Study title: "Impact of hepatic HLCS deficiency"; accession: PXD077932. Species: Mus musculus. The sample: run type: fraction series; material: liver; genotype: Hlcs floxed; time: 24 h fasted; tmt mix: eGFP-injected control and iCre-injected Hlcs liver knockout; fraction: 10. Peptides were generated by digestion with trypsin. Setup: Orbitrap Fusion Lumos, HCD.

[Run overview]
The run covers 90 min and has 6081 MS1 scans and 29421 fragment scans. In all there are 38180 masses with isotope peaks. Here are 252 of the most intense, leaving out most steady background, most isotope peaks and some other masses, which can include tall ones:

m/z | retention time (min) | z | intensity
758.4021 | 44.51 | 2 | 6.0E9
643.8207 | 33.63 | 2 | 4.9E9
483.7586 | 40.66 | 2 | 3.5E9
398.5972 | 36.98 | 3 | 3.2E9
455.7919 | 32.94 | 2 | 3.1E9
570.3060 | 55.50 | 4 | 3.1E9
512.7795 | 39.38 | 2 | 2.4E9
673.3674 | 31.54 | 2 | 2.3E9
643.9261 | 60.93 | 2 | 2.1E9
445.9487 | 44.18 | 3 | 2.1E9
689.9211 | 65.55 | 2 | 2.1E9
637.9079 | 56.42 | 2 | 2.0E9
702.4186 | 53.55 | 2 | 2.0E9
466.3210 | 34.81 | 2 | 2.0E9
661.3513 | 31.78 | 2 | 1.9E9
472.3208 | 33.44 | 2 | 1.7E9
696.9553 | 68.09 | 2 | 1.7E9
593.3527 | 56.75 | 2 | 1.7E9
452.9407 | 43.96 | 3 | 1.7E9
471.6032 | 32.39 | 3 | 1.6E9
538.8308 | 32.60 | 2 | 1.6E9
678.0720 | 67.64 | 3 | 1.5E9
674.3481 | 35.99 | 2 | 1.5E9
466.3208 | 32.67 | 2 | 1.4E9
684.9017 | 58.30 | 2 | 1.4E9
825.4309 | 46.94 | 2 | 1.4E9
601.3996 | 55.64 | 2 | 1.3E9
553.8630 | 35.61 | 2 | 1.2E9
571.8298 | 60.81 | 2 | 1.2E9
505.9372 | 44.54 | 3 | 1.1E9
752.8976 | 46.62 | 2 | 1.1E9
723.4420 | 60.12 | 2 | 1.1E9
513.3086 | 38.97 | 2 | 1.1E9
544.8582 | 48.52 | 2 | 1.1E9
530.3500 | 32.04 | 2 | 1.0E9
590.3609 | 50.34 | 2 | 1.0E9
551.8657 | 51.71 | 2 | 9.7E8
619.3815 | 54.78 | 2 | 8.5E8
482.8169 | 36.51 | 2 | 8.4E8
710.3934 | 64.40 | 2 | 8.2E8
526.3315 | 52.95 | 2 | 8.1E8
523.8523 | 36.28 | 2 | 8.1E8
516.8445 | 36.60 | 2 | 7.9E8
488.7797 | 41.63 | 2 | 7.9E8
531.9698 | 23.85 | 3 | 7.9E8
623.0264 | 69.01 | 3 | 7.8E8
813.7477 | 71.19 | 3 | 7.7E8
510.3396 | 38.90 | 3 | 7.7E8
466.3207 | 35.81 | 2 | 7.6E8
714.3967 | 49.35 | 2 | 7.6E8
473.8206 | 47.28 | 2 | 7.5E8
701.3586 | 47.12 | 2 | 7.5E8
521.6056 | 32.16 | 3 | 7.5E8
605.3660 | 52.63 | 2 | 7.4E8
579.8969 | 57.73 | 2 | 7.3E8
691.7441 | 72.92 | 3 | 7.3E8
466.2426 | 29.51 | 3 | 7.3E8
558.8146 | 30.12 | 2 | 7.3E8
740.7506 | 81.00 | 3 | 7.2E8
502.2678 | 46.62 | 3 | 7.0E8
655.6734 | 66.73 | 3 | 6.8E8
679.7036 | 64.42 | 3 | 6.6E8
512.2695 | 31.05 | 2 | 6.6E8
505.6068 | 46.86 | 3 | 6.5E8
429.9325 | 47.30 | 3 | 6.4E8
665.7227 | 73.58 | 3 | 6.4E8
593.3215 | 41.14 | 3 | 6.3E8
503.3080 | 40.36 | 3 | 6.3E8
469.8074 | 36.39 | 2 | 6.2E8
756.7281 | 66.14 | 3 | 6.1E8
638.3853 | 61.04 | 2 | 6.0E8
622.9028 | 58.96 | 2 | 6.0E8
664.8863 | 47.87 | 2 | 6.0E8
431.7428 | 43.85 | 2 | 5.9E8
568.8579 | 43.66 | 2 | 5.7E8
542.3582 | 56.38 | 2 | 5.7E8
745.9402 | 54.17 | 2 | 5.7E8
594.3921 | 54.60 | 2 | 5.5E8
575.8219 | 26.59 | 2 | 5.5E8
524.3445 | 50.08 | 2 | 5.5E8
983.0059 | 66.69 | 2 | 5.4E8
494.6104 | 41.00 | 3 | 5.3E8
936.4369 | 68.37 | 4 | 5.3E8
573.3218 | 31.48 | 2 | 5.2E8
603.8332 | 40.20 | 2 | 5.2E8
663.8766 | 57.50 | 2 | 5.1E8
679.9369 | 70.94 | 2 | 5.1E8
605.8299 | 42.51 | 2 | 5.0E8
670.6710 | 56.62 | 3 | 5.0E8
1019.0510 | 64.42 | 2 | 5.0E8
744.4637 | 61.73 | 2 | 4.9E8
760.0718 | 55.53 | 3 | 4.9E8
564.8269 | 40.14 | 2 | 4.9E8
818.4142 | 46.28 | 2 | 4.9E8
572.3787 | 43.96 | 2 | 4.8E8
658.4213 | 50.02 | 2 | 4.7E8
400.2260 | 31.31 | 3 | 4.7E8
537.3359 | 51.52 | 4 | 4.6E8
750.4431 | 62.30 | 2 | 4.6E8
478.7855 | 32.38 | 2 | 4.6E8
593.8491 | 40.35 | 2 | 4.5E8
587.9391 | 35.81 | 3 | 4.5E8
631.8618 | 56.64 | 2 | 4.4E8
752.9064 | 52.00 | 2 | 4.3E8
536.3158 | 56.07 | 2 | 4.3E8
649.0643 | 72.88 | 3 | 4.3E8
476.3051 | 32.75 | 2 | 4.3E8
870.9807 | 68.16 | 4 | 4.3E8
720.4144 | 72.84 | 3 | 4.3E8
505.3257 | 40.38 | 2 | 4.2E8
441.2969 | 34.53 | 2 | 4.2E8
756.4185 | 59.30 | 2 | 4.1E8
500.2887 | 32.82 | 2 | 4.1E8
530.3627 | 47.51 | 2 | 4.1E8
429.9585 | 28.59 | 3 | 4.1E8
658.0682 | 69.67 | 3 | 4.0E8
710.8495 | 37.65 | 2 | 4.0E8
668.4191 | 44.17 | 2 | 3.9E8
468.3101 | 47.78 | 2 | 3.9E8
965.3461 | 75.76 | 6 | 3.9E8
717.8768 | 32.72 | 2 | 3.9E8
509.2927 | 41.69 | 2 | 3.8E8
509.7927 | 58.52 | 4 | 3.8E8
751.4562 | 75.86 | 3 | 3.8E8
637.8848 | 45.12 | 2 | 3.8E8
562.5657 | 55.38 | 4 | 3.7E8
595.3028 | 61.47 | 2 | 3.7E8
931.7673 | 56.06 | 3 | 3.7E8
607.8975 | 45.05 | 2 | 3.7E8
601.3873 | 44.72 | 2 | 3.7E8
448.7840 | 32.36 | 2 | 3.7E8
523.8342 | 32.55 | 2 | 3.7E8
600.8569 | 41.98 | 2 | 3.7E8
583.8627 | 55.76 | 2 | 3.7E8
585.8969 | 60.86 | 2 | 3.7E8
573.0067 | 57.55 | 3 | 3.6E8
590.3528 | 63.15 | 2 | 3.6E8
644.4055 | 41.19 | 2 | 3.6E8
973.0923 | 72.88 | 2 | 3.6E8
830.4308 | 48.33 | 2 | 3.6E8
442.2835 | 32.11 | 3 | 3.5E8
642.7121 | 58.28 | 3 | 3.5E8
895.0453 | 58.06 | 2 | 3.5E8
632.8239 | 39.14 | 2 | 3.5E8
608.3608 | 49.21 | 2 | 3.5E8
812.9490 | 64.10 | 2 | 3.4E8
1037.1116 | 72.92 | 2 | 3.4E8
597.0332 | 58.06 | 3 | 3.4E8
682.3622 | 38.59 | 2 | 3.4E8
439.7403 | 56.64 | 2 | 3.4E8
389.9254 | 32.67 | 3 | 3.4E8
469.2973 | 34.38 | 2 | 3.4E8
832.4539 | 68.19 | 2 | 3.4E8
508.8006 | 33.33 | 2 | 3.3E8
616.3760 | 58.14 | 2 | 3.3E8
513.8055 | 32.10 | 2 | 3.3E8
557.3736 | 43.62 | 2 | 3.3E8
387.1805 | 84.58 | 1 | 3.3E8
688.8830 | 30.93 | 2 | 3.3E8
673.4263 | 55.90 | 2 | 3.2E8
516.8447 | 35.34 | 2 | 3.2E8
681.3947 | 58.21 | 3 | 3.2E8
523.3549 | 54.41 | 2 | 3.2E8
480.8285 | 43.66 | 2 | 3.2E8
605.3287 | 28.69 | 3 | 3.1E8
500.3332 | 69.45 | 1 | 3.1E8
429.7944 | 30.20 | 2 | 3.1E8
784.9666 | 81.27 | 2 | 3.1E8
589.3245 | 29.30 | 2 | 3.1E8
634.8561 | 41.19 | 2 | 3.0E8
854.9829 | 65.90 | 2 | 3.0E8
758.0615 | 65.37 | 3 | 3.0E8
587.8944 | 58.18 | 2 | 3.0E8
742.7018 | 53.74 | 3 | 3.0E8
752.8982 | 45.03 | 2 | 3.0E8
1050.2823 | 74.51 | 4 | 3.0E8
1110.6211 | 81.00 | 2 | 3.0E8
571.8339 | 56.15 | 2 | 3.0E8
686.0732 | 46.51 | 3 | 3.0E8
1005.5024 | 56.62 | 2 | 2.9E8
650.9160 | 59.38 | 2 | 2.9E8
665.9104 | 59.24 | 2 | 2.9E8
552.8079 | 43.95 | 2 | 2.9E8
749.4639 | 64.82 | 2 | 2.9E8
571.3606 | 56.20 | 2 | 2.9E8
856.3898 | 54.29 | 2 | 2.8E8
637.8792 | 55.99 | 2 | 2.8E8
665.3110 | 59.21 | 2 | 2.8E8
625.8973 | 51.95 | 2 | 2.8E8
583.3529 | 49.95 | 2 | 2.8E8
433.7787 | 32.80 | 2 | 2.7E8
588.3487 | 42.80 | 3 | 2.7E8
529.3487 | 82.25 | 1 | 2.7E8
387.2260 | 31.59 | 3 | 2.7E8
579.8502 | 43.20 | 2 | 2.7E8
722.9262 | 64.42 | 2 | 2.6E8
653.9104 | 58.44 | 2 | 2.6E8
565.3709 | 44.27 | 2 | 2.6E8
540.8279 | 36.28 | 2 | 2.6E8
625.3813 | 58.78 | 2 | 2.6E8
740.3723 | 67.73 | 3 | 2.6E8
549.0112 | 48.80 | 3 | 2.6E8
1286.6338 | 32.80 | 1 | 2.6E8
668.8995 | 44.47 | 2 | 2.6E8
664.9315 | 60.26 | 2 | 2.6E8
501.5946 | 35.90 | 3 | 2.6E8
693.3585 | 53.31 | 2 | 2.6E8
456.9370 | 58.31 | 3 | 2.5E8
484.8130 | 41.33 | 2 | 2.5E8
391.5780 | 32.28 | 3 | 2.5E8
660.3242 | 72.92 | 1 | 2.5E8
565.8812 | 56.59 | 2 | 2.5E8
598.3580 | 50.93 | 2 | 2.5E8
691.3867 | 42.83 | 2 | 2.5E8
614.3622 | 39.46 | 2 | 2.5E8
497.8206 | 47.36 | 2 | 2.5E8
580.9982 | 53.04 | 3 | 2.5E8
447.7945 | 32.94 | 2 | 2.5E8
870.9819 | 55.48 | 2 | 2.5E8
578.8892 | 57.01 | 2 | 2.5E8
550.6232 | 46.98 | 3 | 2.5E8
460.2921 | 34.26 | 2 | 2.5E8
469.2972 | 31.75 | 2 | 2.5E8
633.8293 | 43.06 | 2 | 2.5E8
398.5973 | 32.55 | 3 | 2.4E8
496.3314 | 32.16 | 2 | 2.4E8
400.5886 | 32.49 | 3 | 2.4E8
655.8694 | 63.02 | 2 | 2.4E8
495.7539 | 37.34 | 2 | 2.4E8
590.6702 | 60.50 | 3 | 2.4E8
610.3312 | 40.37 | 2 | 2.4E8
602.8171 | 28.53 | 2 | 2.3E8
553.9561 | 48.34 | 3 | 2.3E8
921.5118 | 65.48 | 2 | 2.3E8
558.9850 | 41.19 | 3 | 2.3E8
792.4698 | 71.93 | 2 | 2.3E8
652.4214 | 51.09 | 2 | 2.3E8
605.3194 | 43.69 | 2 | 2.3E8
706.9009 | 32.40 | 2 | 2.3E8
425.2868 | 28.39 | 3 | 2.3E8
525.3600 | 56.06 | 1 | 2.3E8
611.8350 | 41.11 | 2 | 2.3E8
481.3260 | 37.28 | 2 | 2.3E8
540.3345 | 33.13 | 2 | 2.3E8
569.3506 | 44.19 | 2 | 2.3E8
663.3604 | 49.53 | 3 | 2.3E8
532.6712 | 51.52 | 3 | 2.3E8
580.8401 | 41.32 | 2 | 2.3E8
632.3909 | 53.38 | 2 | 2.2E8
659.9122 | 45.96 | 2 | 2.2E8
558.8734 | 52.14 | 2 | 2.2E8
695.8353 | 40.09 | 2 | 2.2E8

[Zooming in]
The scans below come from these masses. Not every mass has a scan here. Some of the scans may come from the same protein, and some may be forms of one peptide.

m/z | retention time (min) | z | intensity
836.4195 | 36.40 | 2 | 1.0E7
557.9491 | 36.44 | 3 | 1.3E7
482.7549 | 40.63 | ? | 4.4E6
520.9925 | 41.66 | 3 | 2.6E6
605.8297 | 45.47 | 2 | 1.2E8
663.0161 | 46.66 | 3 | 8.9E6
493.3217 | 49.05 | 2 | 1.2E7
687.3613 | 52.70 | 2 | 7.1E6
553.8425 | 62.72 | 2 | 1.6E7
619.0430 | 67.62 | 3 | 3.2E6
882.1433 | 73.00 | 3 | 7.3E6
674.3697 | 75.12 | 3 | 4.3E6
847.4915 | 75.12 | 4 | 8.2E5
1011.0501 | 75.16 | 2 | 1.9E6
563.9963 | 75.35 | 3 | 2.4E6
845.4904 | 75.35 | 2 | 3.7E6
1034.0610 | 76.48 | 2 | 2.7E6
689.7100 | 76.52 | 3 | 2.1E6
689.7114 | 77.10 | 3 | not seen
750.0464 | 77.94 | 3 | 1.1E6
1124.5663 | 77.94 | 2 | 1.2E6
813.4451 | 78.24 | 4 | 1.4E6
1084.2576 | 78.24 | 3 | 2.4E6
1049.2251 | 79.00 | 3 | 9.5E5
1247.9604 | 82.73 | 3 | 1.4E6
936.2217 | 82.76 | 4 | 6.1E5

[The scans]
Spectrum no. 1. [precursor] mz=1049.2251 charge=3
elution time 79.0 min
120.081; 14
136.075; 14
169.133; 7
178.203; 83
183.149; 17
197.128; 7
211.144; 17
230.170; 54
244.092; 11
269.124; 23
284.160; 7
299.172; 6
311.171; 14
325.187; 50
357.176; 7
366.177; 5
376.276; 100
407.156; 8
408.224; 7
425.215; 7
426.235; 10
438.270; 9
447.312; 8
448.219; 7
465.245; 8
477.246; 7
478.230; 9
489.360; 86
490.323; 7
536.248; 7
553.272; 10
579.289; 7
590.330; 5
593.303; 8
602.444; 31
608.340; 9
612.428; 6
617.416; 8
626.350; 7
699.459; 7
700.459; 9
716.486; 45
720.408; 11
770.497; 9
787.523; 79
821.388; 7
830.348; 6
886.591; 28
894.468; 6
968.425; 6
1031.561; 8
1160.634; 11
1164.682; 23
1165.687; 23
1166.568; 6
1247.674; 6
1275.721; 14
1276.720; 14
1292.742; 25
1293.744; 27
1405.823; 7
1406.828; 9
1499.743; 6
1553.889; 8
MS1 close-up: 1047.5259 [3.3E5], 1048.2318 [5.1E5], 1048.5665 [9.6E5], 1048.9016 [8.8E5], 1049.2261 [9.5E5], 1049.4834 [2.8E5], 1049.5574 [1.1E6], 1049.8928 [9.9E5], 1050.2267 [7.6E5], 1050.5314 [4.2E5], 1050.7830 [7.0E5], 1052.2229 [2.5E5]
Putative IDs:
1. ISTPLNPGNPVNNQM(ox)FIQDYVANLLK(tmt), probability 0.85
2. something else, probability 0.15
Assigned peaks: 120.081 imm. F | 136.075 imm. Y | 169.133 int PV-CO | 183.149 int PL-CO | 197.128 int PV | 211.144 int PL | 230.170 cleaved tag | 244.092 int QD | 269.124 int NPG | 284.160 b3-H2O | 299.172 int ANL | 311.171 int NPV | 325.187 int PLN | 357.176 int IQD | 366.177 int PGNP | 376.276 y1 | 407.156 int QDY | 425.215 int NPVN | 426.235 int TPLN | 448.219 int YVAN | 465.245 int PGNPV | 489.360 y2 | 553.272 int PVNNQ | 579.289 int PGNPVN | 593.303 int PLNPGN | 602.444 y3 | 608.340 b6-H2O | 626.350 b6 | 699.459 y4-NH3 | 716.486 y4 | 770.497 y5-NH3 | 787.523 y5 | 886.591 y6 | 894.468 b9 | 1164.682 y8 | 1165.687 y8 13C | 1275.721 y9-NH3 | 1276.720 y9-NH3 13C | 1292.742 y9 | 1293.744 y9 13C | 1405.823 y10 | 1406.828 y10 13C

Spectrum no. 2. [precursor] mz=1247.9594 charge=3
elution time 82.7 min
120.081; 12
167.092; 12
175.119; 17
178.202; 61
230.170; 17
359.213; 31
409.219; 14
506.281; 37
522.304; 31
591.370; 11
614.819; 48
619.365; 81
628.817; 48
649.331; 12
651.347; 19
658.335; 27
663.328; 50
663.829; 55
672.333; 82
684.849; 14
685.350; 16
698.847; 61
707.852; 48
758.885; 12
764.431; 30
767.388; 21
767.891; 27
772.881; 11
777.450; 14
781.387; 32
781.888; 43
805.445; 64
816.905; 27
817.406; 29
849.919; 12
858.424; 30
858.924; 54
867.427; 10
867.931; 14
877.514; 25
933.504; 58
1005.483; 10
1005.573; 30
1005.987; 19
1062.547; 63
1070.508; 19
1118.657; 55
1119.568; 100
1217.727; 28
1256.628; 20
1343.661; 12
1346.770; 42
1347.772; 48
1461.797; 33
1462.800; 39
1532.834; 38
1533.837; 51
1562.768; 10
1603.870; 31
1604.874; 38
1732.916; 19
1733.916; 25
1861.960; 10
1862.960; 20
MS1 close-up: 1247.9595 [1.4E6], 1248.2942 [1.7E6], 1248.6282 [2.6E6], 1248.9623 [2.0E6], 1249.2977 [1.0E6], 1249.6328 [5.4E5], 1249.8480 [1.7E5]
Putative IDs:
1. (tmt)-EFLWQEGHSAFATFEEAADEVLQILELYAR, probability 0.99
Assigned peaks: 120.081 imm. F | 175.119 y1 | 230.170 cleaved tag | 359.213 b1 | 409.219 y3 | 506.281 b2 | 522.304 y4 | 591.370 a3 | 619.365 b3 | 628.817 b8(2+) | 651.347 y5 | 663.328 b9-H2O(2+) | 663.829 b9-H2O(2+) 13C | 672.333 b9(2+) | 698.847 b10-H2O(2+) | 707.852 b10(2+) | 764.431 y6 | 777.450 a4 | 781.387 b11(2+) | 781.888 b11(2+) 13C | 805.445 b4 | 816.905 b12(2+) | 817.406 b12(2+) 13C | 858.424 b13-H2O(2+) | 858.924 b13-H2O(2+) 13C | 867.427 b13(2+) | 867.931 b13(2+) 13C | 877.514 y7 | 933.504 b5 | 1005.483 b15(2+) | 1005.573 y8 | 1005.987 b15(2+) 13C | 1062.547 b6 | 1118.657 y9 | 1119.568 b7 | 1217.727 y10 | 1256.628 b8 | 1343.661 b9 | 1346.770 y11 | 1347.772 y11 13C | 1461.797 y12 | 1462.800 y12 13C | 1532.834 y13 | 1533.837 y13 13C | 1603.870 y14 | 1604.874 y14 13C | 1732.916 y15 | 1733.916 y15 13C | 1861.960 y16 | 1862.960 y16 13C

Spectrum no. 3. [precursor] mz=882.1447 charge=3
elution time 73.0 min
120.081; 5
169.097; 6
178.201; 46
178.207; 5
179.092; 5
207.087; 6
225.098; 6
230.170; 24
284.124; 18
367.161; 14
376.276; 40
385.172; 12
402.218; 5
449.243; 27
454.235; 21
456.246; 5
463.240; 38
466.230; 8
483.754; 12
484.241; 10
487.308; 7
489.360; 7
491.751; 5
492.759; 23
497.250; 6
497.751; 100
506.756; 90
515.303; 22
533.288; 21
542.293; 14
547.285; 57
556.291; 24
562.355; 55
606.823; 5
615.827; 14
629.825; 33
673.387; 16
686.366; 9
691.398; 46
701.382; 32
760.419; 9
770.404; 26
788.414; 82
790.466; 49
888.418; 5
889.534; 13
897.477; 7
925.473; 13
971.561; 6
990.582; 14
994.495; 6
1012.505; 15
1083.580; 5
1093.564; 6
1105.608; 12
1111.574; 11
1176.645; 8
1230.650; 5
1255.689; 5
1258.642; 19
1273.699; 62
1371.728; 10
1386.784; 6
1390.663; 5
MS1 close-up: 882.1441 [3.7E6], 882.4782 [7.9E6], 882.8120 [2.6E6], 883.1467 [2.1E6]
Putative IDs:
1. (tmt)-DGLWSHSVFLPADTVVEWK(tmt), probability 0.99
Assigned peaks: 120.081 imm. F | 169.097 int PA | 207.087 int SH-H2O | 225.098 int SH | 230.170 cleaved tag | 284.124 int PAD | 376.276 y1 | 385.172 int PADT | 402.218 b2 | 454.235 b6-H2O(2+) | 463.240 b6(2+) | 484.241 int PADTV | 487.308 a3 | 497.751 b7-H2O(2+) | 506.756 b7(2+) | 515.303 b3 | 547.285 b8-H2O(2+) | 556.291 b8(2+) | 562.355 y2 | 629.825 b9(2+) | 673.387 y3-H2O | 686.366 b10(2+) | 691.398 y3 | 701.382 b4 | 760.419 a5 | 788.414 b5 | 790.466 y4 | 889.534 y5 | 897.477 a6 | 925.473 b6 | 990.582 y6 | 994.495 b7-H2O | 1012.505 b7 | 1083.580 a8 | 1093.564 b8-H2O | 1105.608 y7 | 1111.574 b8 | 1176.645 y8 | 1230.650 a9 | 1255.689 y9-H2O | 1258.642 b9 | 1273.699 y9 | 1371.728 b10 | 1386.784 y10

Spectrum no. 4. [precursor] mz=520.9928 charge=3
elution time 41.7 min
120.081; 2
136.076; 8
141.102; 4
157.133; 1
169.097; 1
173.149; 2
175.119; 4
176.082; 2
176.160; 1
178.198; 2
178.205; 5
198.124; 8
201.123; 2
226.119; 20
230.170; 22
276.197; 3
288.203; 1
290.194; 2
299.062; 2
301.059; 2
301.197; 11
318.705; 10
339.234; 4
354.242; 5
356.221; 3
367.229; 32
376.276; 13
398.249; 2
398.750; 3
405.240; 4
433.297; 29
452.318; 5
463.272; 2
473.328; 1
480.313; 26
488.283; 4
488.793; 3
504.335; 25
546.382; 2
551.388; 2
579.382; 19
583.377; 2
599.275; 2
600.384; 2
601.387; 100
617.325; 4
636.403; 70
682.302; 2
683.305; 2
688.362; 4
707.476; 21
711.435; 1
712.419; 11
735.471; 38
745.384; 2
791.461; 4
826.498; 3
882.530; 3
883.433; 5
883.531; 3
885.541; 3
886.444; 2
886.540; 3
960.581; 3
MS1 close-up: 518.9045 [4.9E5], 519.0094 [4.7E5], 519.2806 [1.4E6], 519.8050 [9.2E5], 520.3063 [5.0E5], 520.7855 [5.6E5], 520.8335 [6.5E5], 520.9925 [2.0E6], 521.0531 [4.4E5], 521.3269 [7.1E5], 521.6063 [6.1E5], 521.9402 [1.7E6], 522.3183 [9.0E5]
Putative IDs:
1. (tmt)-HLVGVPQPAGK(tmt), probability 0.99
Assigned peaks: 141.102 int PA-CO | 169.097 int PA | 198.124 int PQ-CO | 226.119 int PQ | 230.170 cleaved tag | 290.194 b3(2+) | 301.197 y4(2+) | 318.705 b4(2+) | 339.234 a1 | 367.229 b1 | 376.276 y1 | 405.240 y6-NH3(2+) | 433.297 y2 | 452.318 a2 | 480.313 b2 | 504.335 y3 | 551.388 a3 | 579.382 b3 | 583.377 y4-H2O | 601.387 y4 | 636.403 b4 | 707.476 a5 | 712.419 y5-NH3 | 735.471 b5 | 826.498 y6 | 960.581 b7

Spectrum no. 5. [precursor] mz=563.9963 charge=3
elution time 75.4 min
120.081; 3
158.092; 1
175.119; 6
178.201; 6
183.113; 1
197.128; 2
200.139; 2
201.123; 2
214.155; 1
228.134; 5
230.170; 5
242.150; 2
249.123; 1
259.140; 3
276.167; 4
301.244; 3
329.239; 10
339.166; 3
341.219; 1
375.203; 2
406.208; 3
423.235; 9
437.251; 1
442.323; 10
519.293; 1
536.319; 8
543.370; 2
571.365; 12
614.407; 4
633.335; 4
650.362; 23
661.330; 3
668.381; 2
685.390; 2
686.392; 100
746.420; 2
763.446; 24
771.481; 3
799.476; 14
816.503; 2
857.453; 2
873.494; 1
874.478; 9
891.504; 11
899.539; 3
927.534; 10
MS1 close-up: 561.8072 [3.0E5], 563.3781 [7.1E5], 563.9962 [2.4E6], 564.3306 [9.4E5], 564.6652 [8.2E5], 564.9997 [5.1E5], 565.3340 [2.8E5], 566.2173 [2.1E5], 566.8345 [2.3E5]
Putative IDs:
1. (tmt)-VLEDIQLNLFTR, probability 0.99
Assigned peaks: 120.081 imm. F | 158.092 y1-NH3 | 175.119 y1 | 200.139 int LN-CO | 214.155 int IQ-CO | 228.134 int LN | 230.170 cleaved tag | 242.150 int IQ | 249.123 int FT | 259.140 y2-NH3 | 276.167 y2 | 301.244 a1 | 329.239 b1 | 341.219 int LNL | 375.203 int NLF | 406.208 y3-NH3 | 423.235 y3 | 437.251 y7-H2O(2+) | 442.323 b2 | 519.293 y4-NH3 | 536.319 y4 | 543.370 a3 | 571.365 b3 | 633.335 y5-NH3 | 650.362 y5 | 668.381 b4-H2O | 686.392 b4 | 746.420 y6-NH3 | 763.446 y6 | 771.481 a5 | 799.476 b5 | 873.494 y7-H2O | 874.478 y7-NH3 | 891.504 y7 | 899.539 a6 | 927.534 b6

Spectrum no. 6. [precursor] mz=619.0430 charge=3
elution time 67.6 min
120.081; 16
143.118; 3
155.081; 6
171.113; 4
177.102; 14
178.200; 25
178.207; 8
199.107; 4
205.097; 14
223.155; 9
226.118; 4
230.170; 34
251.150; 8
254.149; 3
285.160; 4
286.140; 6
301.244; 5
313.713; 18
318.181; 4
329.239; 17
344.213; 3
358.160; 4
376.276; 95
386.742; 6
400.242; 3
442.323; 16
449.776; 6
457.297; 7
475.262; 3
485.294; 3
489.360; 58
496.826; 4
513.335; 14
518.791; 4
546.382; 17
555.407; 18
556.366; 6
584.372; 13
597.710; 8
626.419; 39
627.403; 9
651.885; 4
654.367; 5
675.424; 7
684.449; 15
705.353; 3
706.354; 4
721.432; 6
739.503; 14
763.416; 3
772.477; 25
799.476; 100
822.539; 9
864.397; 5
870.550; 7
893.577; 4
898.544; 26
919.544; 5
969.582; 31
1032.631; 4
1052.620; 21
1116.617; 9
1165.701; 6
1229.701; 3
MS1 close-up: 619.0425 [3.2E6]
Putative IDs:
1. (tmt)-VILEDVAM(ox)LHIK(tmt), probability 0.99
Assigned peaks: 143.118 int VA-CO | 171.113 int VA | 223.155 int LH-CO | 230.170 cleaved tag | 251.150 int LH | 286.140 int DVA | 301.244 a1 | 313.713 y3(2+) | 329.239 b1 | 358.160 int LED | 376.276 y1 | 442.323 b2 | 489.360 y2 | 555.407 b3 | 597.710 p-CH4SO(3+) | 626.419 y3 | 684.449 b4 | 739.503 y4 | 799.476 b5 | 822.539 y5-CH4SO | 870.550 a6 | 893.577 y6-CH4SO | 898.544 b6 | 969.582 b7 | 1052.620 b8-CH4SO | 1116.617 b8 | 1165.701 b9-CH4SO | 1229.701 b9

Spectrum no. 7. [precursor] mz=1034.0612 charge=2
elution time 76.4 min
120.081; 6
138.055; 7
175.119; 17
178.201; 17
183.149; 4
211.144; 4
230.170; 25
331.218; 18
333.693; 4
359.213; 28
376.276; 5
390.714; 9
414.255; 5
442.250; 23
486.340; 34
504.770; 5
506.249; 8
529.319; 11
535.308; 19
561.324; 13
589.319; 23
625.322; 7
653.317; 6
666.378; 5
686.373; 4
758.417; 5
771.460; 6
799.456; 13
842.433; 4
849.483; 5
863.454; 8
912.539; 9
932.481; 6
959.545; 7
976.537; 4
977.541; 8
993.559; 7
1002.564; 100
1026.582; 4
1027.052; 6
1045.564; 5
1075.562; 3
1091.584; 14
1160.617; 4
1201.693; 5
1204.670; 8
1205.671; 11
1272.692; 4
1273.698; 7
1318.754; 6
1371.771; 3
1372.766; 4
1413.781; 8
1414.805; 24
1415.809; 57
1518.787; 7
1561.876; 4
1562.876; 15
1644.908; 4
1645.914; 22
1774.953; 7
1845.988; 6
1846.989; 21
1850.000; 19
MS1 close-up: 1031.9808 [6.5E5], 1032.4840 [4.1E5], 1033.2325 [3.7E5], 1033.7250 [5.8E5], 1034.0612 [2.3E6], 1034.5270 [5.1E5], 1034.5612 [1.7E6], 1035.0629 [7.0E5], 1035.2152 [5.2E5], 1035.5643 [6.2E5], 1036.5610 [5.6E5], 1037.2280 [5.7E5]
Putative IDs:
1. (tmt)-EM(ox)FPIINQFTDVLVR, probability 0.99
Assigned peaks: 120.081 imm. F | 175.119 y1 | 230.170 cleaved tag | 331.218 a1 | 359.213 b1 | 442.250 b2-CH4SO | 486.340 y4 | 506.249 b2 | 589.319 b3-CH4SO | 625.322 a3 | 653.317 b3 | 686.373 b4-CH4SO | 799.456 b5-CH4SO | 849.483 y7 | 863.454 b5 | 912.539 b6-CH4SO | 976.537 b6 | 977.541 y8 | 1026.582 b7-CH4SO | 1091.584 y9 | 1204.670 y10 | 1205.671 y10 13C | 1414.805 y12 | 1561.876 y13 | 1644.908 y14-CH4SO

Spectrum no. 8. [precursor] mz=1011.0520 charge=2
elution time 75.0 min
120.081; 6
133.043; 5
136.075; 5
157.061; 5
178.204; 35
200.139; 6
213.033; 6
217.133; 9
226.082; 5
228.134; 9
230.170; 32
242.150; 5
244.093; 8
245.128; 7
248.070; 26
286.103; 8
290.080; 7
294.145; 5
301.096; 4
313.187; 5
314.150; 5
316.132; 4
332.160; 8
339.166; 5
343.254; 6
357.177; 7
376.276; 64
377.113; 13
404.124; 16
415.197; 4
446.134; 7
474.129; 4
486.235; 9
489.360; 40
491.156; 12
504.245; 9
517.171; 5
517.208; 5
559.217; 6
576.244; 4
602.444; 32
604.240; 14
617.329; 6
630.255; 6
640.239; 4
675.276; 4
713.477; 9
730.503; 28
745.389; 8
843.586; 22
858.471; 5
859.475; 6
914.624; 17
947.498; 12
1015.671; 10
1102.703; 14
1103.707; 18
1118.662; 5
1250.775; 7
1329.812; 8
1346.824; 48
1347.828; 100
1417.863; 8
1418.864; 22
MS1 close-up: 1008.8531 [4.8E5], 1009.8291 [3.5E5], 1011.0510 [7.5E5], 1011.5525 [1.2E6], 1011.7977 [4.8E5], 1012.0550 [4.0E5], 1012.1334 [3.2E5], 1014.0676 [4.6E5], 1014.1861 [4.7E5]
Putative IDs:
1. SC(cam)ENLAPFSTALQLLK(tmt), probability 0.99
Assigned peaks: 120.081 imm. F | 133.043 imm. C(cam) | 200.139 int NL-CO | 217.133 int PF-CO | 226.082 int EN-H2O | 228.134 int NL | 230.170 cleaved tag | 242.150 int LQ | 244.093 int EN | 245.128 int PF | 248.070 b2 | 290.080 int C(cam)E | 313.187 int ALQ | 314.150 int PFS-H2O | 332.160 int PFS | 339.166 int ENL-H2O | 357.177 int ENL | 376.276 y1 | 377.113 b3 | 404.124 int C(cam)EN | 474.129 b4-NH3 | 489.360 y2 | 491.156 b4 | 504.245 int PFSTA | 517.208 int C(cam)ENL | 576.244 a5 | 602.444 y3 | 604.240 b5 | 617.329 int PFSTAL | 675.276 b6 | 713.477 y4-NH3 | 730.503 y4 | 843.586 y5 | 914.624 y6 | 1015.671 y7 | 1102.703 y8 | 1103.707 y8 13C | 1346.824 y10 | 1417.863 y11

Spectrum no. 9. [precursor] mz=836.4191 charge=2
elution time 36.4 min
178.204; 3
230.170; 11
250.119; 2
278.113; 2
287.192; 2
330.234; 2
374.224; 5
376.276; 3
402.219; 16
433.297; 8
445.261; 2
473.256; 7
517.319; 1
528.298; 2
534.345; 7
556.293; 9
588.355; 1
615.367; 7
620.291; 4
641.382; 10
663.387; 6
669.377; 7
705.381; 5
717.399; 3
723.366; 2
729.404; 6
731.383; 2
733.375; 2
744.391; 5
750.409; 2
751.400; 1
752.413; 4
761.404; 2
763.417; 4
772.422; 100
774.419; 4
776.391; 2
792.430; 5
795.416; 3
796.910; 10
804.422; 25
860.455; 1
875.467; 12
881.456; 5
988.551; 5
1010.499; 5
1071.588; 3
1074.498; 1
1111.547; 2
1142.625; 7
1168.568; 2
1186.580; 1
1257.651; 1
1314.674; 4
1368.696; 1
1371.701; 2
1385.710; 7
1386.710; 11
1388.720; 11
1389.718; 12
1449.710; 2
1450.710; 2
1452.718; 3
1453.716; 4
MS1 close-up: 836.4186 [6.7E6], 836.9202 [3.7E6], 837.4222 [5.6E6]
Putative IDs:
1. (tmt)-GDAM(ox)IM(ox)EETGK(tmt), probability 0.99
Assigned peaks: 230.170 cleaved tag | 287.192 b1 | 374.224 a2 | 376.276 y1 | 402.219 b2 | 433.297 y2 | 445.261 a3 | 473.256 b3 | 517.319 y3-NH3 | 534.345 y3 | 556.293 b4-CH4SO | 620.291 b4 | 663.387 y4 | 669.377 b5-CH4SO | 705.381 a5 | 733.375 b5 | 774.419 y5-H2O | 792.430 y5 | 804.422 p-CH4SO(2+) | 875.467 y6-CH4SO | 988.551 y7-CH4SO | 1074.498 b8-CH4SO

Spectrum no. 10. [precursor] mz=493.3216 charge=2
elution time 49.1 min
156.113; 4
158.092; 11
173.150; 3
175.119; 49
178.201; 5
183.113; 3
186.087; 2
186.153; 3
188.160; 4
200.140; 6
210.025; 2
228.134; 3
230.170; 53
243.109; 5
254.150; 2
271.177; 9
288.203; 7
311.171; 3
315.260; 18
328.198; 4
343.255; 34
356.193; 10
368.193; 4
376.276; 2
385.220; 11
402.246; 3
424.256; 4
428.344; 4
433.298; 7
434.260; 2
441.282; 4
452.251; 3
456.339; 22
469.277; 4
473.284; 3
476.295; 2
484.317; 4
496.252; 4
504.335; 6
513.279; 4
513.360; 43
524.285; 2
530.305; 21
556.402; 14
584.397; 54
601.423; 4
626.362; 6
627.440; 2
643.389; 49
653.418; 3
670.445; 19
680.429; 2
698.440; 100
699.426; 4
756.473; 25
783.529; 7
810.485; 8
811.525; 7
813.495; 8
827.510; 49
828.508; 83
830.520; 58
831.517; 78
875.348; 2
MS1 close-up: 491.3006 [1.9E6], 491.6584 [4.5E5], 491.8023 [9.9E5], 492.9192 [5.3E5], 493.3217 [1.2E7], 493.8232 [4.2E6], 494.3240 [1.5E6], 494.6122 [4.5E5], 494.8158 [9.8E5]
Putative IDs:
1. (tmt)-LLGANIR, probability 0.90
2. (tmt)-ILGANIR, probability 0.10
Assigned peaks under the best match: 158.092 y1-NH3 | 175.119 y1 | 186.087 int AN | 200.140 int NI-CO | 228.134 int NI | 230.170 cleaved tag | 243.109 int GAN | 271.177 y2-NH3 | 288.203 y2 | 315.260 a1 | 343.255 b1 | 356.193 int LGAN | 385.220 y3-NH3 | 402.246 y3 | 428.344 a2 | 456.339 b2 | 473.284 y4 | 484.317 p-H2O(2+) | 513.279 y5-NH3 | 513.360 b3 | 530.305 y5 | 556.402 a4 | 584.397 b4 | 626.362 y6-NH3 | 643.389 y6 | 670.445 a5 | 680.429 b5-H2O | 698.440 b5 | 783.529 a6 | 811.525 b6

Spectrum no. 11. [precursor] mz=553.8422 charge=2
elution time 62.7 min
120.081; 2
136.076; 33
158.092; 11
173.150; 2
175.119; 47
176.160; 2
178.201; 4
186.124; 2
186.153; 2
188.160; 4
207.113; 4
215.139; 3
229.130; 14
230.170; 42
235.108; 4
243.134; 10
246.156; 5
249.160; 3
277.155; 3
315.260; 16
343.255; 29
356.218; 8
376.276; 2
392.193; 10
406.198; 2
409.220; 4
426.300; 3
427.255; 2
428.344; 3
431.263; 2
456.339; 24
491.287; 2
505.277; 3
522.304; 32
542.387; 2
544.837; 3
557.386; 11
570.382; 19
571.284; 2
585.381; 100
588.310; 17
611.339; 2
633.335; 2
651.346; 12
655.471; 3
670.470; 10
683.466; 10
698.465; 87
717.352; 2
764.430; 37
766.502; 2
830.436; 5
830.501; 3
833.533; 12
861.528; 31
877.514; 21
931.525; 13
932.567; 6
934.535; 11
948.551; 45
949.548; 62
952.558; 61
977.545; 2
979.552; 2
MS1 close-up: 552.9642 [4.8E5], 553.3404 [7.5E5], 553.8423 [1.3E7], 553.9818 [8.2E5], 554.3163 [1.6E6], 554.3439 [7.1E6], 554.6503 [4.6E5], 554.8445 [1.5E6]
Against scan 2, this peptide measures about 2635.19 Da lighter. Shared peaks include that scan's y1, y3, y4, y5 and y6.
Putative IDs:
1. (tmt)-ILELYAR, probability 0.90
2. (tmt)-LLELYAR, probability 0.10
Assigned peaks under the best match: 136.076 imm. Y | 158.092 y1-NH3 | 175.119 y1 | 207.113 int YA-CO | 215.139 int LE-CO | 229.130 y2-NH3 | 230.170 cleaved tag | 235.108 int YA | 243.134 int LE | 246.156 y2 | 249.160 int LY-CO | 277.155 int LY | 315.260 a1 | 343.255 b1 | 356.218 int LEL | 392.193 y3-NH3 | 406.198 int ELY | 409.220 y3 | 428.344 a2 | 456.339 b2 | 505.277 y4-NH3 | 522.304 y4 | 544.837 p-H2O(2+) | 557.386 a3 | 585.381 b3 | 633.335 y5-H2O | 651.346 y5 | 670.470 a4 | 698.465 b4 | 764.430 y6 | 833.533 a5 | 861.528 b5 | 932.567 b6

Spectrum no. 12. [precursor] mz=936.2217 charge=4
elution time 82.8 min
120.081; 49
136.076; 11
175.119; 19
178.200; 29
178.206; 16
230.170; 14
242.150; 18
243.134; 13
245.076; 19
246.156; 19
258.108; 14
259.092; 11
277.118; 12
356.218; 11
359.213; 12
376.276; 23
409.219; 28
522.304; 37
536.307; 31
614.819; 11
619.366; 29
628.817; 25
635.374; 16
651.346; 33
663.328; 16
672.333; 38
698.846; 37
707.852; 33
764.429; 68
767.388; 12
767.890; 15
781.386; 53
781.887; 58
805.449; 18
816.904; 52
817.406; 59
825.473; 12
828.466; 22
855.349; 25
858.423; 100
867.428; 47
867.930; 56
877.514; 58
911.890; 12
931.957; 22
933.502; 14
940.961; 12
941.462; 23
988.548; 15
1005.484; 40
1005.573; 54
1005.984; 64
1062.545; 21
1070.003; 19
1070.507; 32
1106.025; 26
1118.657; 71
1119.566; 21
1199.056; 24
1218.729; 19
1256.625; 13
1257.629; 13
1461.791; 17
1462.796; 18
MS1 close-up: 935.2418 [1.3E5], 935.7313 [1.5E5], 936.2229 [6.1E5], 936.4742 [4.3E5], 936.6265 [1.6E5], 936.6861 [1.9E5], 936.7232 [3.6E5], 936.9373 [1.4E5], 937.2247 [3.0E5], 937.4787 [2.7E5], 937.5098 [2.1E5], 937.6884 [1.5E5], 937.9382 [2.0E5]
The same neutral mass as scan 2, in a different charge state and at about the same time. Shared peaks include that scan's y3, y4, y5, y6, y7, y8, y9 and y12.
Putative IDs:
1. (tmt)-EFLWQEGHSAFATFEEAADEVLQILELYAR, probability 0.99
Assigned peaks: 120.081 imm. F | 136.076 imm. Y | 175.119 y1 | 230.170 cleaved tag | 242.150 int LQ | 243.134 int LE | 245.076 int DE | 246.156 y2 | 258.108 int QE | 259.092 int EE | 277.118 int FE | 356.218 int ILE | 359.213 b1 | 409.219 y3 | 522.304 y4 | 619.366 b3 | 628.817 b8(2+) | 651.346 y5 | 663.328 b9-H2O(2+) | 672.333 b9(2+) | 698.846 b10-H2O(2+) | 707.852 b10(2+) | 764.429 y6 | 781.386 b11(2+) | 781.887 b11(2+) 13C | 805.449 b4 | 816.904 b12(2+) | 817.406 b12(2+) 13C | 858.423 b13-H2O(2+) | 867.428 b13(2+) | 867.930 b13(2+) 13C | 877.514 y7 | 931.957 p-NH3(4+) | 933.502 b5 | 940.961 b14(2+) | 941.462 b14(2+) 13C | 988.548 y8-NH3 | 1005.484 b15(2+) | 1005.573 y8 | 1005.984 b15(2+) 13C | 1062.545 b6 | 1070.003 b16(2+) | 1070.507 b16(2+) 13C | 1118.657 y9 | 1119.566 b7 | 1256.625 b8 | 1257.629 b8 13C | 1461.791 y12 | 1462.796 y12 13C

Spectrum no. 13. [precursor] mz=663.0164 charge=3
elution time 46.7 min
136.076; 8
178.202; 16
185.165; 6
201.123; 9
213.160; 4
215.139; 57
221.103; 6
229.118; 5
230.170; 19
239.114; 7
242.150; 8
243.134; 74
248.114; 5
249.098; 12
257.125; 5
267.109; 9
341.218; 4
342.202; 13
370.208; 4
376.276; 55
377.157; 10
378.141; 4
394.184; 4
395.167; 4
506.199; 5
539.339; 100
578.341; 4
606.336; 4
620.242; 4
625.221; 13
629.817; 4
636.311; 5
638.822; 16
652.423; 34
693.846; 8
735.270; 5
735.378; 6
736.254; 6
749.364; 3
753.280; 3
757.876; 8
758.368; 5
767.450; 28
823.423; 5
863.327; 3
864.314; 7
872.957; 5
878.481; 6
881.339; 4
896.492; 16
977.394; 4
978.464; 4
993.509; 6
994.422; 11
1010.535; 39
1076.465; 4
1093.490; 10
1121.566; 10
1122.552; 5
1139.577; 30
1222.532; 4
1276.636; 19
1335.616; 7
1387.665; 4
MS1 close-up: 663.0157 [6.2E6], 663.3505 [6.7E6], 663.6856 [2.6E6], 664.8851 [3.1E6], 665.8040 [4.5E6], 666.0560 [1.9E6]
Putative IDs:
1. IEVLQQHENEDIYK(tmt), probability 0.99
Assigned peaks: 136.076 imm. Y | 185.165 int VL-CO | 201.123 int EV-CO | 213.160 int VL | 215.139 a2 | 229.118 int EV | 230.170 cleaved tag | 239.114 int HE-CO | 242.150 int LQ | 243.134 b2 | 249.098 int HE-H2O | 257.125 int QQ | 267.109 int HE | 341.218 int VLQ | 342.202 b3 | 370.208 int LQQ | 376.276 y1 | 377.157 int QHE-H2O | 394.184 int QQH | 395.167 int QHE | 539.339 y2 | 629.817 y8-H2O(2+) | 638.822 y8(2+) | 652.423 y3 | 693.846 y9-H2O(2+) | 757.876 y10-H2O(2+) | 758.368 y10-NH3(2+) | 767.450 y4 | 823.423 y11(2+) | 872.957 y12(2+) | 878.481 y5-H2O | 896.492 y5 | 993.509 y6-NH3 | 1010.535 y6 | 1121.566 y7-H2O | 1122.552 y7-NH3 | 1139.577 y7 | 1276.636 y8 | 1335.616 b11 | 1387.665 y9-NH3

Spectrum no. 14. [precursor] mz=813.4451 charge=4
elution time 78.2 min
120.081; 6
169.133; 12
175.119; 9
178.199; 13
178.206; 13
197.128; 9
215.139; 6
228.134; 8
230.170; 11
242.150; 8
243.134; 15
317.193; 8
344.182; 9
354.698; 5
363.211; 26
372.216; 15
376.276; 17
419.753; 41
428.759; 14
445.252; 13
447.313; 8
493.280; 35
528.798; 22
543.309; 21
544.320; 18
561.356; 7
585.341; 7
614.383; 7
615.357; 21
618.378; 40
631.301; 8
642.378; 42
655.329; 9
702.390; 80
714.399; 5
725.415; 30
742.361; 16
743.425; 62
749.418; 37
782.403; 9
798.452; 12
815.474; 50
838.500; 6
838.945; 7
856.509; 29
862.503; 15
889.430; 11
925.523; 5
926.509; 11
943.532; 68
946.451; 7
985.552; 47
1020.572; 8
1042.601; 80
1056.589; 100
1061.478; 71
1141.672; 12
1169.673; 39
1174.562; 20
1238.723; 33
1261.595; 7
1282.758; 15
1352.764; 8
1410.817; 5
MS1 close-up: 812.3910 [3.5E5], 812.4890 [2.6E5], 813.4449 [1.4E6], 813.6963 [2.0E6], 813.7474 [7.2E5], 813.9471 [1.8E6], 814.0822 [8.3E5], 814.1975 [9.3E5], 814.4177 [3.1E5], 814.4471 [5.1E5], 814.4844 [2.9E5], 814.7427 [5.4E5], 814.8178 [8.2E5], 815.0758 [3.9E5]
Putative IDs:
1. (tmt)-AQNVTLEAILQNATSDNPVVQLSAVQAAR, probability 0.99
Assigned peaks: 169.133 int PV-CO | 175.119 y1 | 197.128 int PV | 215.139 int TL | 228.134 int VQ | 230.170 cleaved tag | 242.150 int LQ | 243.134 int LE | 317.193 y3 | 344.182 int TLE | 445.252 y4 | 543.309 b3 | 544.320 y5 | 614.383 a4 | 615.357 y6 | 642.378 b4 | 702.390 y7 | 725.415 b5-H2O | 743.425 b5 | 798.452 y8-NH3 | 815.474 y8 | 838.500 b6-H2O | 856.509 b6 | 925.523 y9-H2O | 926.509 y9-NH3 | 943.532 y9 | 985.552 b7 | 1042.601 y10 | 1056.589 b8 | 1141.672 y11 | 1169.673 b9 | 1238.723 y12 | 1282.758 b10 | 1352.764 y13 | 1410.817 b11
Likely co-fragmented peptide: (tmt)-YFDSFGDLSSASAIMGNAK(tmt) (3+), giving 376.276 y1 | 447.313 y2 | 561.356 y3 | 618.378 y4 | 655.329 b3 | 742.361 b4 | 749.418 y5 | 862.503 y6 | 889.430 b5 | 946.451 b6 | 1020.572 y8 | 1061.478 b7 | 1174.562 b8 | 1261.595 b9

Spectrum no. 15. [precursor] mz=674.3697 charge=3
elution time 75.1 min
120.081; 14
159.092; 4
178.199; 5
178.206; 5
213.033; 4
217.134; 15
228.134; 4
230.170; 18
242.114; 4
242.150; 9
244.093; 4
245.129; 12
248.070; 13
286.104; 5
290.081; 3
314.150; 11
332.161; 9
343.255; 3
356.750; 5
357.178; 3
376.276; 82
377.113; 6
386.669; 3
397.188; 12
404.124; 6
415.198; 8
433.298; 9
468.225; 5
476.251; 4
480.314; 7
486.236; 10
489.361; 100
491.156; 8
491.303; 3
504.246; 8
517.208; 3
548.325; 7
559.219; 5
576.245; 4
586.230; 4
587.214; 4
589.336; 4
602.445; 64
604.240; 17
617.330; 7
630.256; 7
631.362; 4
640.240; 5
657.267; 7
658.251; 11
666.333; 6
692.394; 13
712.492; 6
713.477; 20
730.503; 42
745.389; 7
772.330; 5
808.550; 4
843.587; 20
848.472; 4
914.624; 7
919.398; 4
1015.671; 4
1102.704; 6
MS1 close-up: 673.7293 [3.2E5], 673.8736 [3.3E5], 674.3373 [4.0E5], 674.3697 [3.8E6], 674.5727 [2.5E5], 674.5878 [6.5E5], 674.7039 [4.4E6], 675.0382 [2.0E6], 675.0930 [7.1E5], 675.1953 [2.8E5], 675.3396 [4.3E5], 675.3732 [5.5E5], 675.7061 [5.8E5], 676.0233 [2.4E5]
Same neutral mass as scan 8, at another charge and at about the same time. Recurring here: scan 8's y1, y2, y3, y4, y5, y6, y7 and y8.
Putative IDs:
1. SC(cam)ENLAPFSTALQLLK(tmt), probability 0.99
Assigned peaks: 120.081 imm. F | 217.134 int PF-CO | 228.134 int NL | 230.170 cleaved tag | 242.150 int LQ | 244.093 int EN | 245.129 int PF | 248.070 b2 | 290.081 int C(cam)E | 314.150 int PFS-H2O | 332.161 int PFS | 357.178 int ENL | 376.276 y1 | 377.113 b3 | 404.124 int C(cam)EN | 489.361 y2 | 491.156 b4 | 504.246 int PFSTA | 517.208 int C(cam)ENL | 576.245 a5 | 586.230 b5-H2O | 587.214 b5-NH3 | 602.445 y3 | 604.240 b5 | 617.330 int PFSTAL | 657.267 b6-H2O | 658.251 b6-NH3 | 712.492 y4-H2O | 713.477 y4-NH3 | 730.503 y4 | 772.330 b7 | 843.587 y5 | 914.624 y6 | 919.398 b8 | 1015.671 y7 | 1102.704 y8

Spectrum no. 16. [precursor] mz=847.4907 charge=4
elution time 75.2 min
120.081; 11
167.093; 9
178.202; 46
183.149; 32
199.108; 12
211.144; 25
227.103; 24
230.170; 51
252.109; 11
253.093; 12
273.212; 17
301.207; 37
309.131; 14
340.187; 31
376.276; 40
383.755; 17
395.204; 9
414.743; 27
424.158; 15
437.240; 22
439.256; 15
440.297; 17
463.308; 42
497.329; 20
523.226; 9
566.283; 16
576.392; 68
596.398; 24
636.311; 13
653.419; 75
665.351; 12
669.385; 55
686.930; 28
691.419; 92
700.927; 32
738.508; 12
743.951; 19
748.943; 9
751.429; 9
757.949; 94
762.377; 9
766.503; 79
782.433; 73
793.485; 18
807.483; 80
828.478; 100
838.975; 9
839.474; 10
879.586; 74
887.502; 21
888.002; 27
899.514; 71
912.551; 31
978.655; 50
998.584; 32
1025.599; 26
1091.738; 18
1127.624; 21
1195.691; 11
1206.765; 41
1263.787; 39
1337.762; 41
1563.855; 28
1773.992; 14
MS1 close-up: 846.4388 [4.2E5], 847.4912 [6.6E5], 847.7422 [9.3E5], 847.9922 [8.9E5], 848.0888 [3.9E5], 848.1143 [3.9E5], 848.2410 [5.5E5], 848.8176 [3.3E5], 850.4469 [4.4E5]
Putative IDs:
1. (tmt)-APVVGILVLDGHNVPLPEPLEVAHDLSK(tmt), probability 0.99
Assigned peaks: 183.149 int PL-CO | 199.108 int PE-CO | 211.144 int PL | 227.103 int PE | 230.170 cleaved tag | 252.109 int HN | 253.093 int HD | 273.212 a1 | 301.207 b1 | 309.131 int GHN | 340.187 int LPE | 376.276 y1 | 414.743 y5(2+) | 424.158 int DGHN | 437.240 int PLPE | 439.256 int PLEV | 463.308 y2 | 497.329 b3 | 566.283 int PEPLE | 576.392 y3 | 596.398 b4 | 653.419 b5 | 665.351 int PEPLEV | 669.385 y10(2+) | 691.419 y4 | 700.927 b12(2+) | 738.508 a6 | 748.943 b13-H2O(2+) | 757.949 b13(2+) | 766.503 b6 | 782.433 y12(2+) | 807.483 b14(2+) | 828.478 y5 | 838.975 y13(2+) | 839.474 y13(2+) 13C | 879.586 b7 | 887.502 y14(2+) | 888.002 y14(2+) 13C | 899.514 y6 | 912.551 b16(2+) | 978.655 b8 | 998.584 y7 | 1025.599 b18(2+) | 1091.738 b9 | 1127.624 y8 | 1206.765 b10 | 1263.787 b11 | 1337.762 y10 | 1563.855 y12 | 1773.992 y14

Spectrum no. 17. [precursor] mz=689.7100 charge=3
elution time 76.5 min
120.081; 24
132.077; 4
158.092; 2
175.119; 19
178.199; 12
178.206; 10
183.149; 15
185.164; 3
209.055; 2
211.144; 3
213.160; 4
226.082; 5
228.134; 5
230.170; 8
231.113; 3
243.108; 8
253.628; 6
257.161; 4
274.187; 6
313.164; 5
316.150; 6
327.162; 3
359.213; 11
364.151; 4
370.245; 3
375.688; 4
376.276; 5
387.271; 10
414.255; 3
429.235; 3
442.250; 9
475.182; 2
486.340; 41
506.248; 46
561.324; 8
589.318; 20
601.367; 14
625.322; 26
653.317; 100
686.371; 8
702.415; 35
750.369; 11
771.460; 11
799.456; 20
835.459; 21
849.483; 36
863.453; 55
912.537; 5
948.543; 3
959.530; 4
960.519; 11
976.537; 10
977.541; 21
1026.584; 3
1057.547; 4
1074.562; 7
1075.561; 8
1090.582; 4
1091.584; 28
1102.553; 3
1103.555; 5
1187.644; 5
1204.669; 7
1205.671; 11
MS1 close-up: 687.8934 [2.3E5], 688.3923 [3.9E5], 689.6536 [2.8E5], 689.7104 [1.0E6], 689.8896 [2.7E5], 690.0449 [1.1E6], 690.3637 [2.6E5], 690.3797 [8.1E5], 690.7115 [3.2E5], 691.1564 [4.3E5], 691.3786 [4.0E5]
The same neutral mass as scan 7, at another charge and at about the same time. The peaks in common include that scan's b5, b6, y1, y4, y7, y8, y9 and y10.
Putative IDs:
1. (tmt)-EM(ox)FPIINQFTDVLVR, probability 0.99
Assigned peaks: 120.081 imm. F | 158.092 y1-NH3 | 175.119 y1 | 183.149 int PI-CO | 185.164 int VL-CO | 211.144 int PI | 213.160 int VL | 228.134 int IN | 230.170 cleaved tag | 243.108 int NQ | 257.161 y2-NH3 | 274.187 y2 | 316.150 int TDV | 359.213 b1 | 364.151 int FTD | 370.245 y3-NH3 | 387.271 y3 | 429.235 int TDVL | 442.250 b2-CH4SO | 486.340 y4 | 506.248 b2 | 589.318 b3-CH4SO | 601.367 y5 | 625.322 a3 | 653.317 b3 | 686.371 b4-CH4SO | 702.415 y6 | 750.369 b4 | 799.456 b5-CH4SO | 835.459 a5 | 849.483 y7 | 863.453 b5 | 912.537 b6-CH4SO | 948.543 a6 | 959.530 y8-H2O | 960.519 y8-NH3 | 976.537 b6 | 977.541 y8 | 1026.584 b7-CH4SO | 1074.562 y9-NH3 | 1075.561 y9-NH3 13C | 1090.582 b7 | 1091.584 y9 | 1187.644 y10-NH3 | 1204.669 y10 | 1205.671 y10 13C

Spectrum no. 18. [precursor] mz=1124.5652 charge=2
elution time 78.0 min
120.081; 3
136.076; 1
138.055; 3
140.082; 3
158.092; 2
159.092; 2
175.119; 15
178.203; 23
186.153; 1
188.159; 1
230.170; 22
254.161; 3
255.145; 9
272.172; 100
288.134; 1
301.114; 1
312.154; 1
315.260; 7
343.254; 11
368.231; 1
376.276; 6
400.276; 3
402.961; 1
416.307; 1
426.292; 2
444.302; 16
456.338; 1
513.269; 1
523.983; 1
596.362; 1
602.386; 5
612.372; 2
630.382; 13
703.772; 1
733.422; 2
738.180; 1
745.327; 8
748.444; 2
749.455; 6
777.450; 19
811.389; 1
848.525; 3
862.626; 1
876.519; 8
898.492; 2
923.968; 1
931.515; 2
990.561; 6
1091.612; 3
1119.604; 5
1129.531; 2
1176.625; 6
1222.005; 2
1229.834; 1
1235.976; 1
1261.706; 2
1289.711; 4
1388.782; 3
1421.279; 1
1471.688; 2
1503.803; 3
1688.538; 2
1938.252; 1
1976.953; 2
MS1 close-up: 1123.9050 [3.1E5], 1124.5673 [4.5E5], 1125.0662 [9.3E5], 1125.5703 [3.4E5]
Putative IDs:
1. (tmt)-LTWFVNEGLVDGWDDPR, probability 0.99
Assigned peaks: 120.081 imm. F | 158.092 y1-NH3 | 159.092 imm. W | 175.119 y1 | 230.170 cleaved tag | 254.161 y2-H2O | 255.145 y2-NH3 | 272.172 y2 | 288.134 int TW | 301.114 int NEG | 315.260 a1 | 343.254 b1 | 416.307 a2 | 426.292 b2-H2O | 444.302 b2 | 602.386 a3 | 612.372 b3-H2O | 630.382 b3 | 745.327 y6 | 749.455 a4 | 777.450 b4 | 848.525 a5 | 876.519 b5 | 990.561 b6 | 1091.612 a7 | 1119.604 b7 | 1129.531 y10 | 1176.625 b8 | 1261.706 a9 | 1289.711 b9 | 1388.782 b10 | 1471.688 y13 | 1503.803 b11 | 1976.953 b15

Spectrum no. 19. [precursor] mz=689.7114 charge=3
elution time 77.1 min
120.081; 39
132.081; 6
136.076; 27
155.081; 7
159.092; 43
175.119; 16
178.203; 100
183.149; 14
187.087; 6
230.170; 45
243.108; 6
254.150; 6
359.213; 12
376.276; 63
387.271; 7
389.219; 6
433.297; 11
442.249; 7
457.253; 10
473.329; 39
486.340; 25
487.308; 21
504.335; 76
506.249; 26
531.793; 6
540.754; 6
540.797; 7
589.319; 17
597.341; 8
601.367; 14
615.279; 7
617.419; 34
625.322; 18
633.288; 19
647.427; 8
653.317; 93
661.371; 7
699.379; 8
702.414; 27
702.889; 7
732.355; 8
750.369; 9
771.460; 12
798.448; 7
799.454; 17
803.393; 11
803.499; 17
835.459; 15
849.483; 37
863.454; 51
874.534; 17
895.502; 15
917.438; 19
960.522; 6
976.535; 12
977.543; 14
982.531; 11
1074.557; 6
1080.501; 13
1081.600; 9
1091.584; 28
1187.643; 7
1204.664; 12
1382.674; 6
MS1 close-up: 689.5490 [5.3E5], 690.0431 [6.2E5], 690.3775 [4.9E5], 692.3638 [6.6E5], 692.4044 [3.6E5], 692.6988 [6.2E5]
Same precursor as scan 17. Recurring here: that scan's y3, y4, y5, y6, y7, y8, y9 and y10.
Putative IDs:
1. (tmt)-EM(ox)FPIINQFTDVLVR, probability 0.99
Assigned peaks: 120.081 imm. F | 175.119 y1 | 230.170 cleaved tag | 359.213 b1 | 387.271 y3 | 442.249 b2-CH4SO | 486.340 y4 | 506.249 b2 | 589.319 b3-CH4SO | 601.367 y5 | 625.322 a3 | 653.317 b3 | 702.414 y6 | 732.355 b4-H2O | 750.369 b4 | 799.454 b5-CH4SO | 835.459 a5 | 849.483 y7 | 863.454 b5 | 960.522 y8-NH3 | 976.535 b6 | 977.543 y8 | 1074.557 y9-NH3 | 1091.584 y9 | 1187.643 y10-NH3 | 1204.664 y10

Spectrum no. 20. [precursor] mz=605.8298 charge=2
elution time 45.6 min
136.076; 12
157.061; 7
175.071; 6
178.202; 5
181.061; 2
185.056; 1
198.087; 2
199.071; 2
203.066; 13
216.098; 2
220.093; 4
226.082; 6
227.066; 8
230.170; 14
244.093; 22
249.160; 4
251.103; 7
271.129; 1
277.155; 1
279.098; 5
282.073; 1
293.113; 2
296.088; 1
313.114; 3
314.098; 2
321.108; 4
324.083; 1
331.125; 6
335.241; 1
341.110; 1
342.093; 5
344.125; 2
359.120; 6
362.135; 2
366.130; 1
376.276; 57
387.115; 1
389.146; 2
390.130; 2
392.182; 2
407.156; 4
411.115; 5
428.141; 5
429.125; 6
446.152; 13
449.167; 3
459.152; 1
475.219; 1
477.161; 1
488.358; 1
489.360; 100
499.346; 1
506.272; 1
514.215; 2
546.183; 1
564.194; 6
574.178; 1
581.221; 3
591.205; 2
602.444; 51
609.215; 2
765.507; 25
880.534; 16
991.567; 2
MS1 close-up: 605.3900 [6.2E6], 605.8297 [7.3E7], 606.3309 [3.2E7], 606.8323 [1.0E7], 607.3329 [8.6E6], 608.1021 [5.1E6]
Putative IDs:
1. SDQDYILK(tmt), probability 0.99
Assigned peaks: 136.076 imm. Y | 175.071 a2 | 185.056 b2-H2O | 203.066 b2 | 216.098 int DQ-CO | 230.170 cleaved tag | 244.093 int DQ | 249.160 int YI-CO | 251.103 int DY-CO | 277.155 int YI | 279.098 int DY | 313.114 b3-H2O | 314.098 b3-NH3 | 331.125 b3 | 359.120 int DQD | 376.276 y1 | 392.182 int DYI | 407.156 int QDY | 428.141 b4-H2O | 429.125 b4-NH3 | 446.152 b4 | 489.360 y2 | 581.221 a5 | 591.205 b5-H2O | 602.444 y3 | 609.215 b5 | 765.507 y4 | 880.534 y5 | 991.567 y6-NH3

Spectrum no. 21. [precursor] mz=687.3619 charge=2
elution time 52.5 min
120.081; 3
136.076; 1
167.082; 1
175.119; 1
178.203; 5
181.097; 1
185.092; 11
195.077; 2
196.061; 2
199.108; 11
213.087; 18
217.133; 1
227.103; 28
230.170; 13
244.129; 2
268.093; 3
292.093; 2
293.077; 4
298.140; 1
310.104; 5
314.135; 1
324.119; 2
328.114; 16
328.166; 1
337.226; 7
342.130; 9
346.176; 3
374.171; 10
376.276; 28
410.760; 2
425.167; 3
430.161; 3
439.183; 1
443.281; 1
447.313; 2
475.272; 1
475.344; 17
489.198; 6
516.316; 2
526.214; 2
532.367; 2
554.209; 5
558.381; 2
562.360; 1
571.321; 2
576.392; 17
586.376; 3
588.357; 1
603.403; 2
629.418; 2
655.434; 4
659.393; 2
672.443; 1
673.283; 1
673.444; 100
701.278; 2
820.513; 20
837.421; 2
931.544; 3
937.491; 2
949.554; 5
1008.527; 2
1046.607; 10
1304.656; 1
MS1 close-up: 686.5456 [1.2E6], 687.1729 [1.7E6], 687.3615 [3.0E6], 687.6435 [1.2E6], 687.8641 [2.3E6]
Putative IDs:
1. DPDPEFPTVK(tmt), probability 0.99
Assigned peaks: 120.081 imm. F | 181.097 int PT-H2O | 185.092 a2 | 195.077 b2-H2O | 199.108 int PT | 213.087 b2 | 227.103 int PE | 230.170 cleaved tag | 310.104 b3-H2O | 324.119 int DPE-H2O | 328.114 b3 | 328.166 int FPT-H2O | 342.130 int DPE | 346.176 int FPT | 374.171 int PEF | 376.276 y1 | 410.760 y5(2+) | 425.167 b4 | 439.183 int PDPE | 475.344 y2 | 489.198 int DPEF | 526.214 a5 | 554.209 b5 | 558.381 y3-H2O | 576.392 y3 | 655.434 y4-H2O | 673.283 a6 | 673.444 y4 | 701.278 b6 | 820.513 y5 | 931.544 y6-H2O | 949.554 y6 | 1046.607 y7

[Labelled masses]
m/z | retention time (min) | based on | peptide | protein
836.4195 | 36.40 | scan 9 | (tmt)-GDAM(ox)IM(ox)EETGK(tmt) | Pa2g4
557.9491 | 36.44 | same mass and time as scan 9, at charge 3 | (tmt)-GDAM(ox)IM(ox)EETGK(tmt) | Pa2g4
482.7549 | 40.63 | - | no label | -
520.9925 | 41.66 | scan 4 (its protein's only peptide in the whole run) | (tmt)-HLVGVPQPAGK(tmt) | Cyp39a1 (rests on one peptide)
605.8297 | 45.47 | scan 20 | SDQDYILK(tmt) | Pa2g4
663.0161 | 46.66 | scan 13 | IEVLQQHENEDIYK(tmt) | Kpna3
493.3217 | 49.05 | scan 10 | (tmt)-LLGANIR | Eprs1 (or a close relative)
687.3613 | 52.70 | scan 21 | DPDPEFPTVK(tmt) | Pgm2
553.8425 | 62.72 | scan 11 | (tmt)-ILELYAR | Eprs1 (or a close relative)
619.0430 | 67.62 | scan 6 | (tmt)-VILEDVAM(ox)LHIK(tmt) | Eprs1
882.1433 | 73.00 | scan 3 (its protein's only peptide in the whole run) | (tmt)-DGLWSHSVFLPADTVVEWK(tmt) | Stbd1 (rests on one peptide)
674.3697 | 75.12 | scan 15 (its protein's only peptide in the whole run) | SC(cam)ENLAPFSTALQLLK(tmt) | Aimp2 (rests on one peptide)
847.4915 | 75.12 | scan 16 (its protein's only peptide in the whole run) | (tmt)-APVVGILVLDGHNVPLPEPLEVAHDLSK(tmt) | Llgl2 (rests on one peptide)
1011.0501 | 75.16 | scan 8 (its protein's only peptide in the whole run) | SC(cam)ENLAPFSTALQLLK(tmt) | Aimp2 (rests on one peptide)
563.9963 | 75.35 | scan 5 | (tmt)-VLEDIQLNLFTR | Eprs1
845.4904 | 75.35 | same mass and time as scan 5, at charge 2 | (tmt)-VLEDIQLNLFTR | Eprs1
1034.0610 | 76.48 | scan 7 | (tmt)-EM(ox)FPIINQFTDVLVR | Cyp3a13
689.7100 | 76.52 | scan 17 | (tmt)-EM(ox)FPIINQFTDVLVR | Cyp3a13
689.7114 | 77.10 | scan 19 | (tmt)-EM(ox)FPIINQFTDVLVR | Cyp3a13
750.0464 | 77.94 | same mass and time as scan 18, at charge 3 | (tmt)-LTWFVNEGLVDGWDDPR | Eprs1
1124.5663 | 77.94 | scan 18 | (tmt)-LTWFVNEGLVDGWDDPR | Eprs1
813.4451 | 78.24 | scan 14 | (tmt)-AQNVTLEAILQNATSDNPVVQLSAVQAAR | Kpna3
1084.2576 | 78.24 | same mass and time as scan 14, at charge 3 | (tmt)-AQNVTLEAILQNATSDNPVVQLSAVQAAR | Kpna3
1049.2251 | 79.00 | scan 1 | ISTPLNPGNPVNNQM(ox)FIQDYVANLLK(tmt) | Xpo1
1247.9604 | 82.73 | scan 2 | (tmt)-EFLWQEGHSAFATFEEAADEVLQILELYAR | Eprs1
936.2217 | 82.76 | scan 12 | (tmt)-EFLWQEGHSAFATFEEAADEVLQILELYAR | Eprs1

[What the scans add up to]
- Scans 2, 5, 6, 10, 11, 12 and 18: 6 peptides of Bifunctional glutamate/proline--tRNA ligase (Eprs1, Q8CGC7). These scans cover residues 251-262, 438-454, 1166-1195, 1334-1340 and 1404-1415 of its 1512 residues. 2 of the peptides could also come from a close relative.
- Scans 9 and 20: 2 peptides of Proliferation-associated protein 2G4 (Pa2g4, P50580). These scans cover residues 52-62 and 94-101 of its 394 residues.
- Scans 13 and 14: 2 peptides of Importin subunit alpha-4 (Kpna3, O35344). These scans cover residues 68-96 and 462-475 of its 521 residues.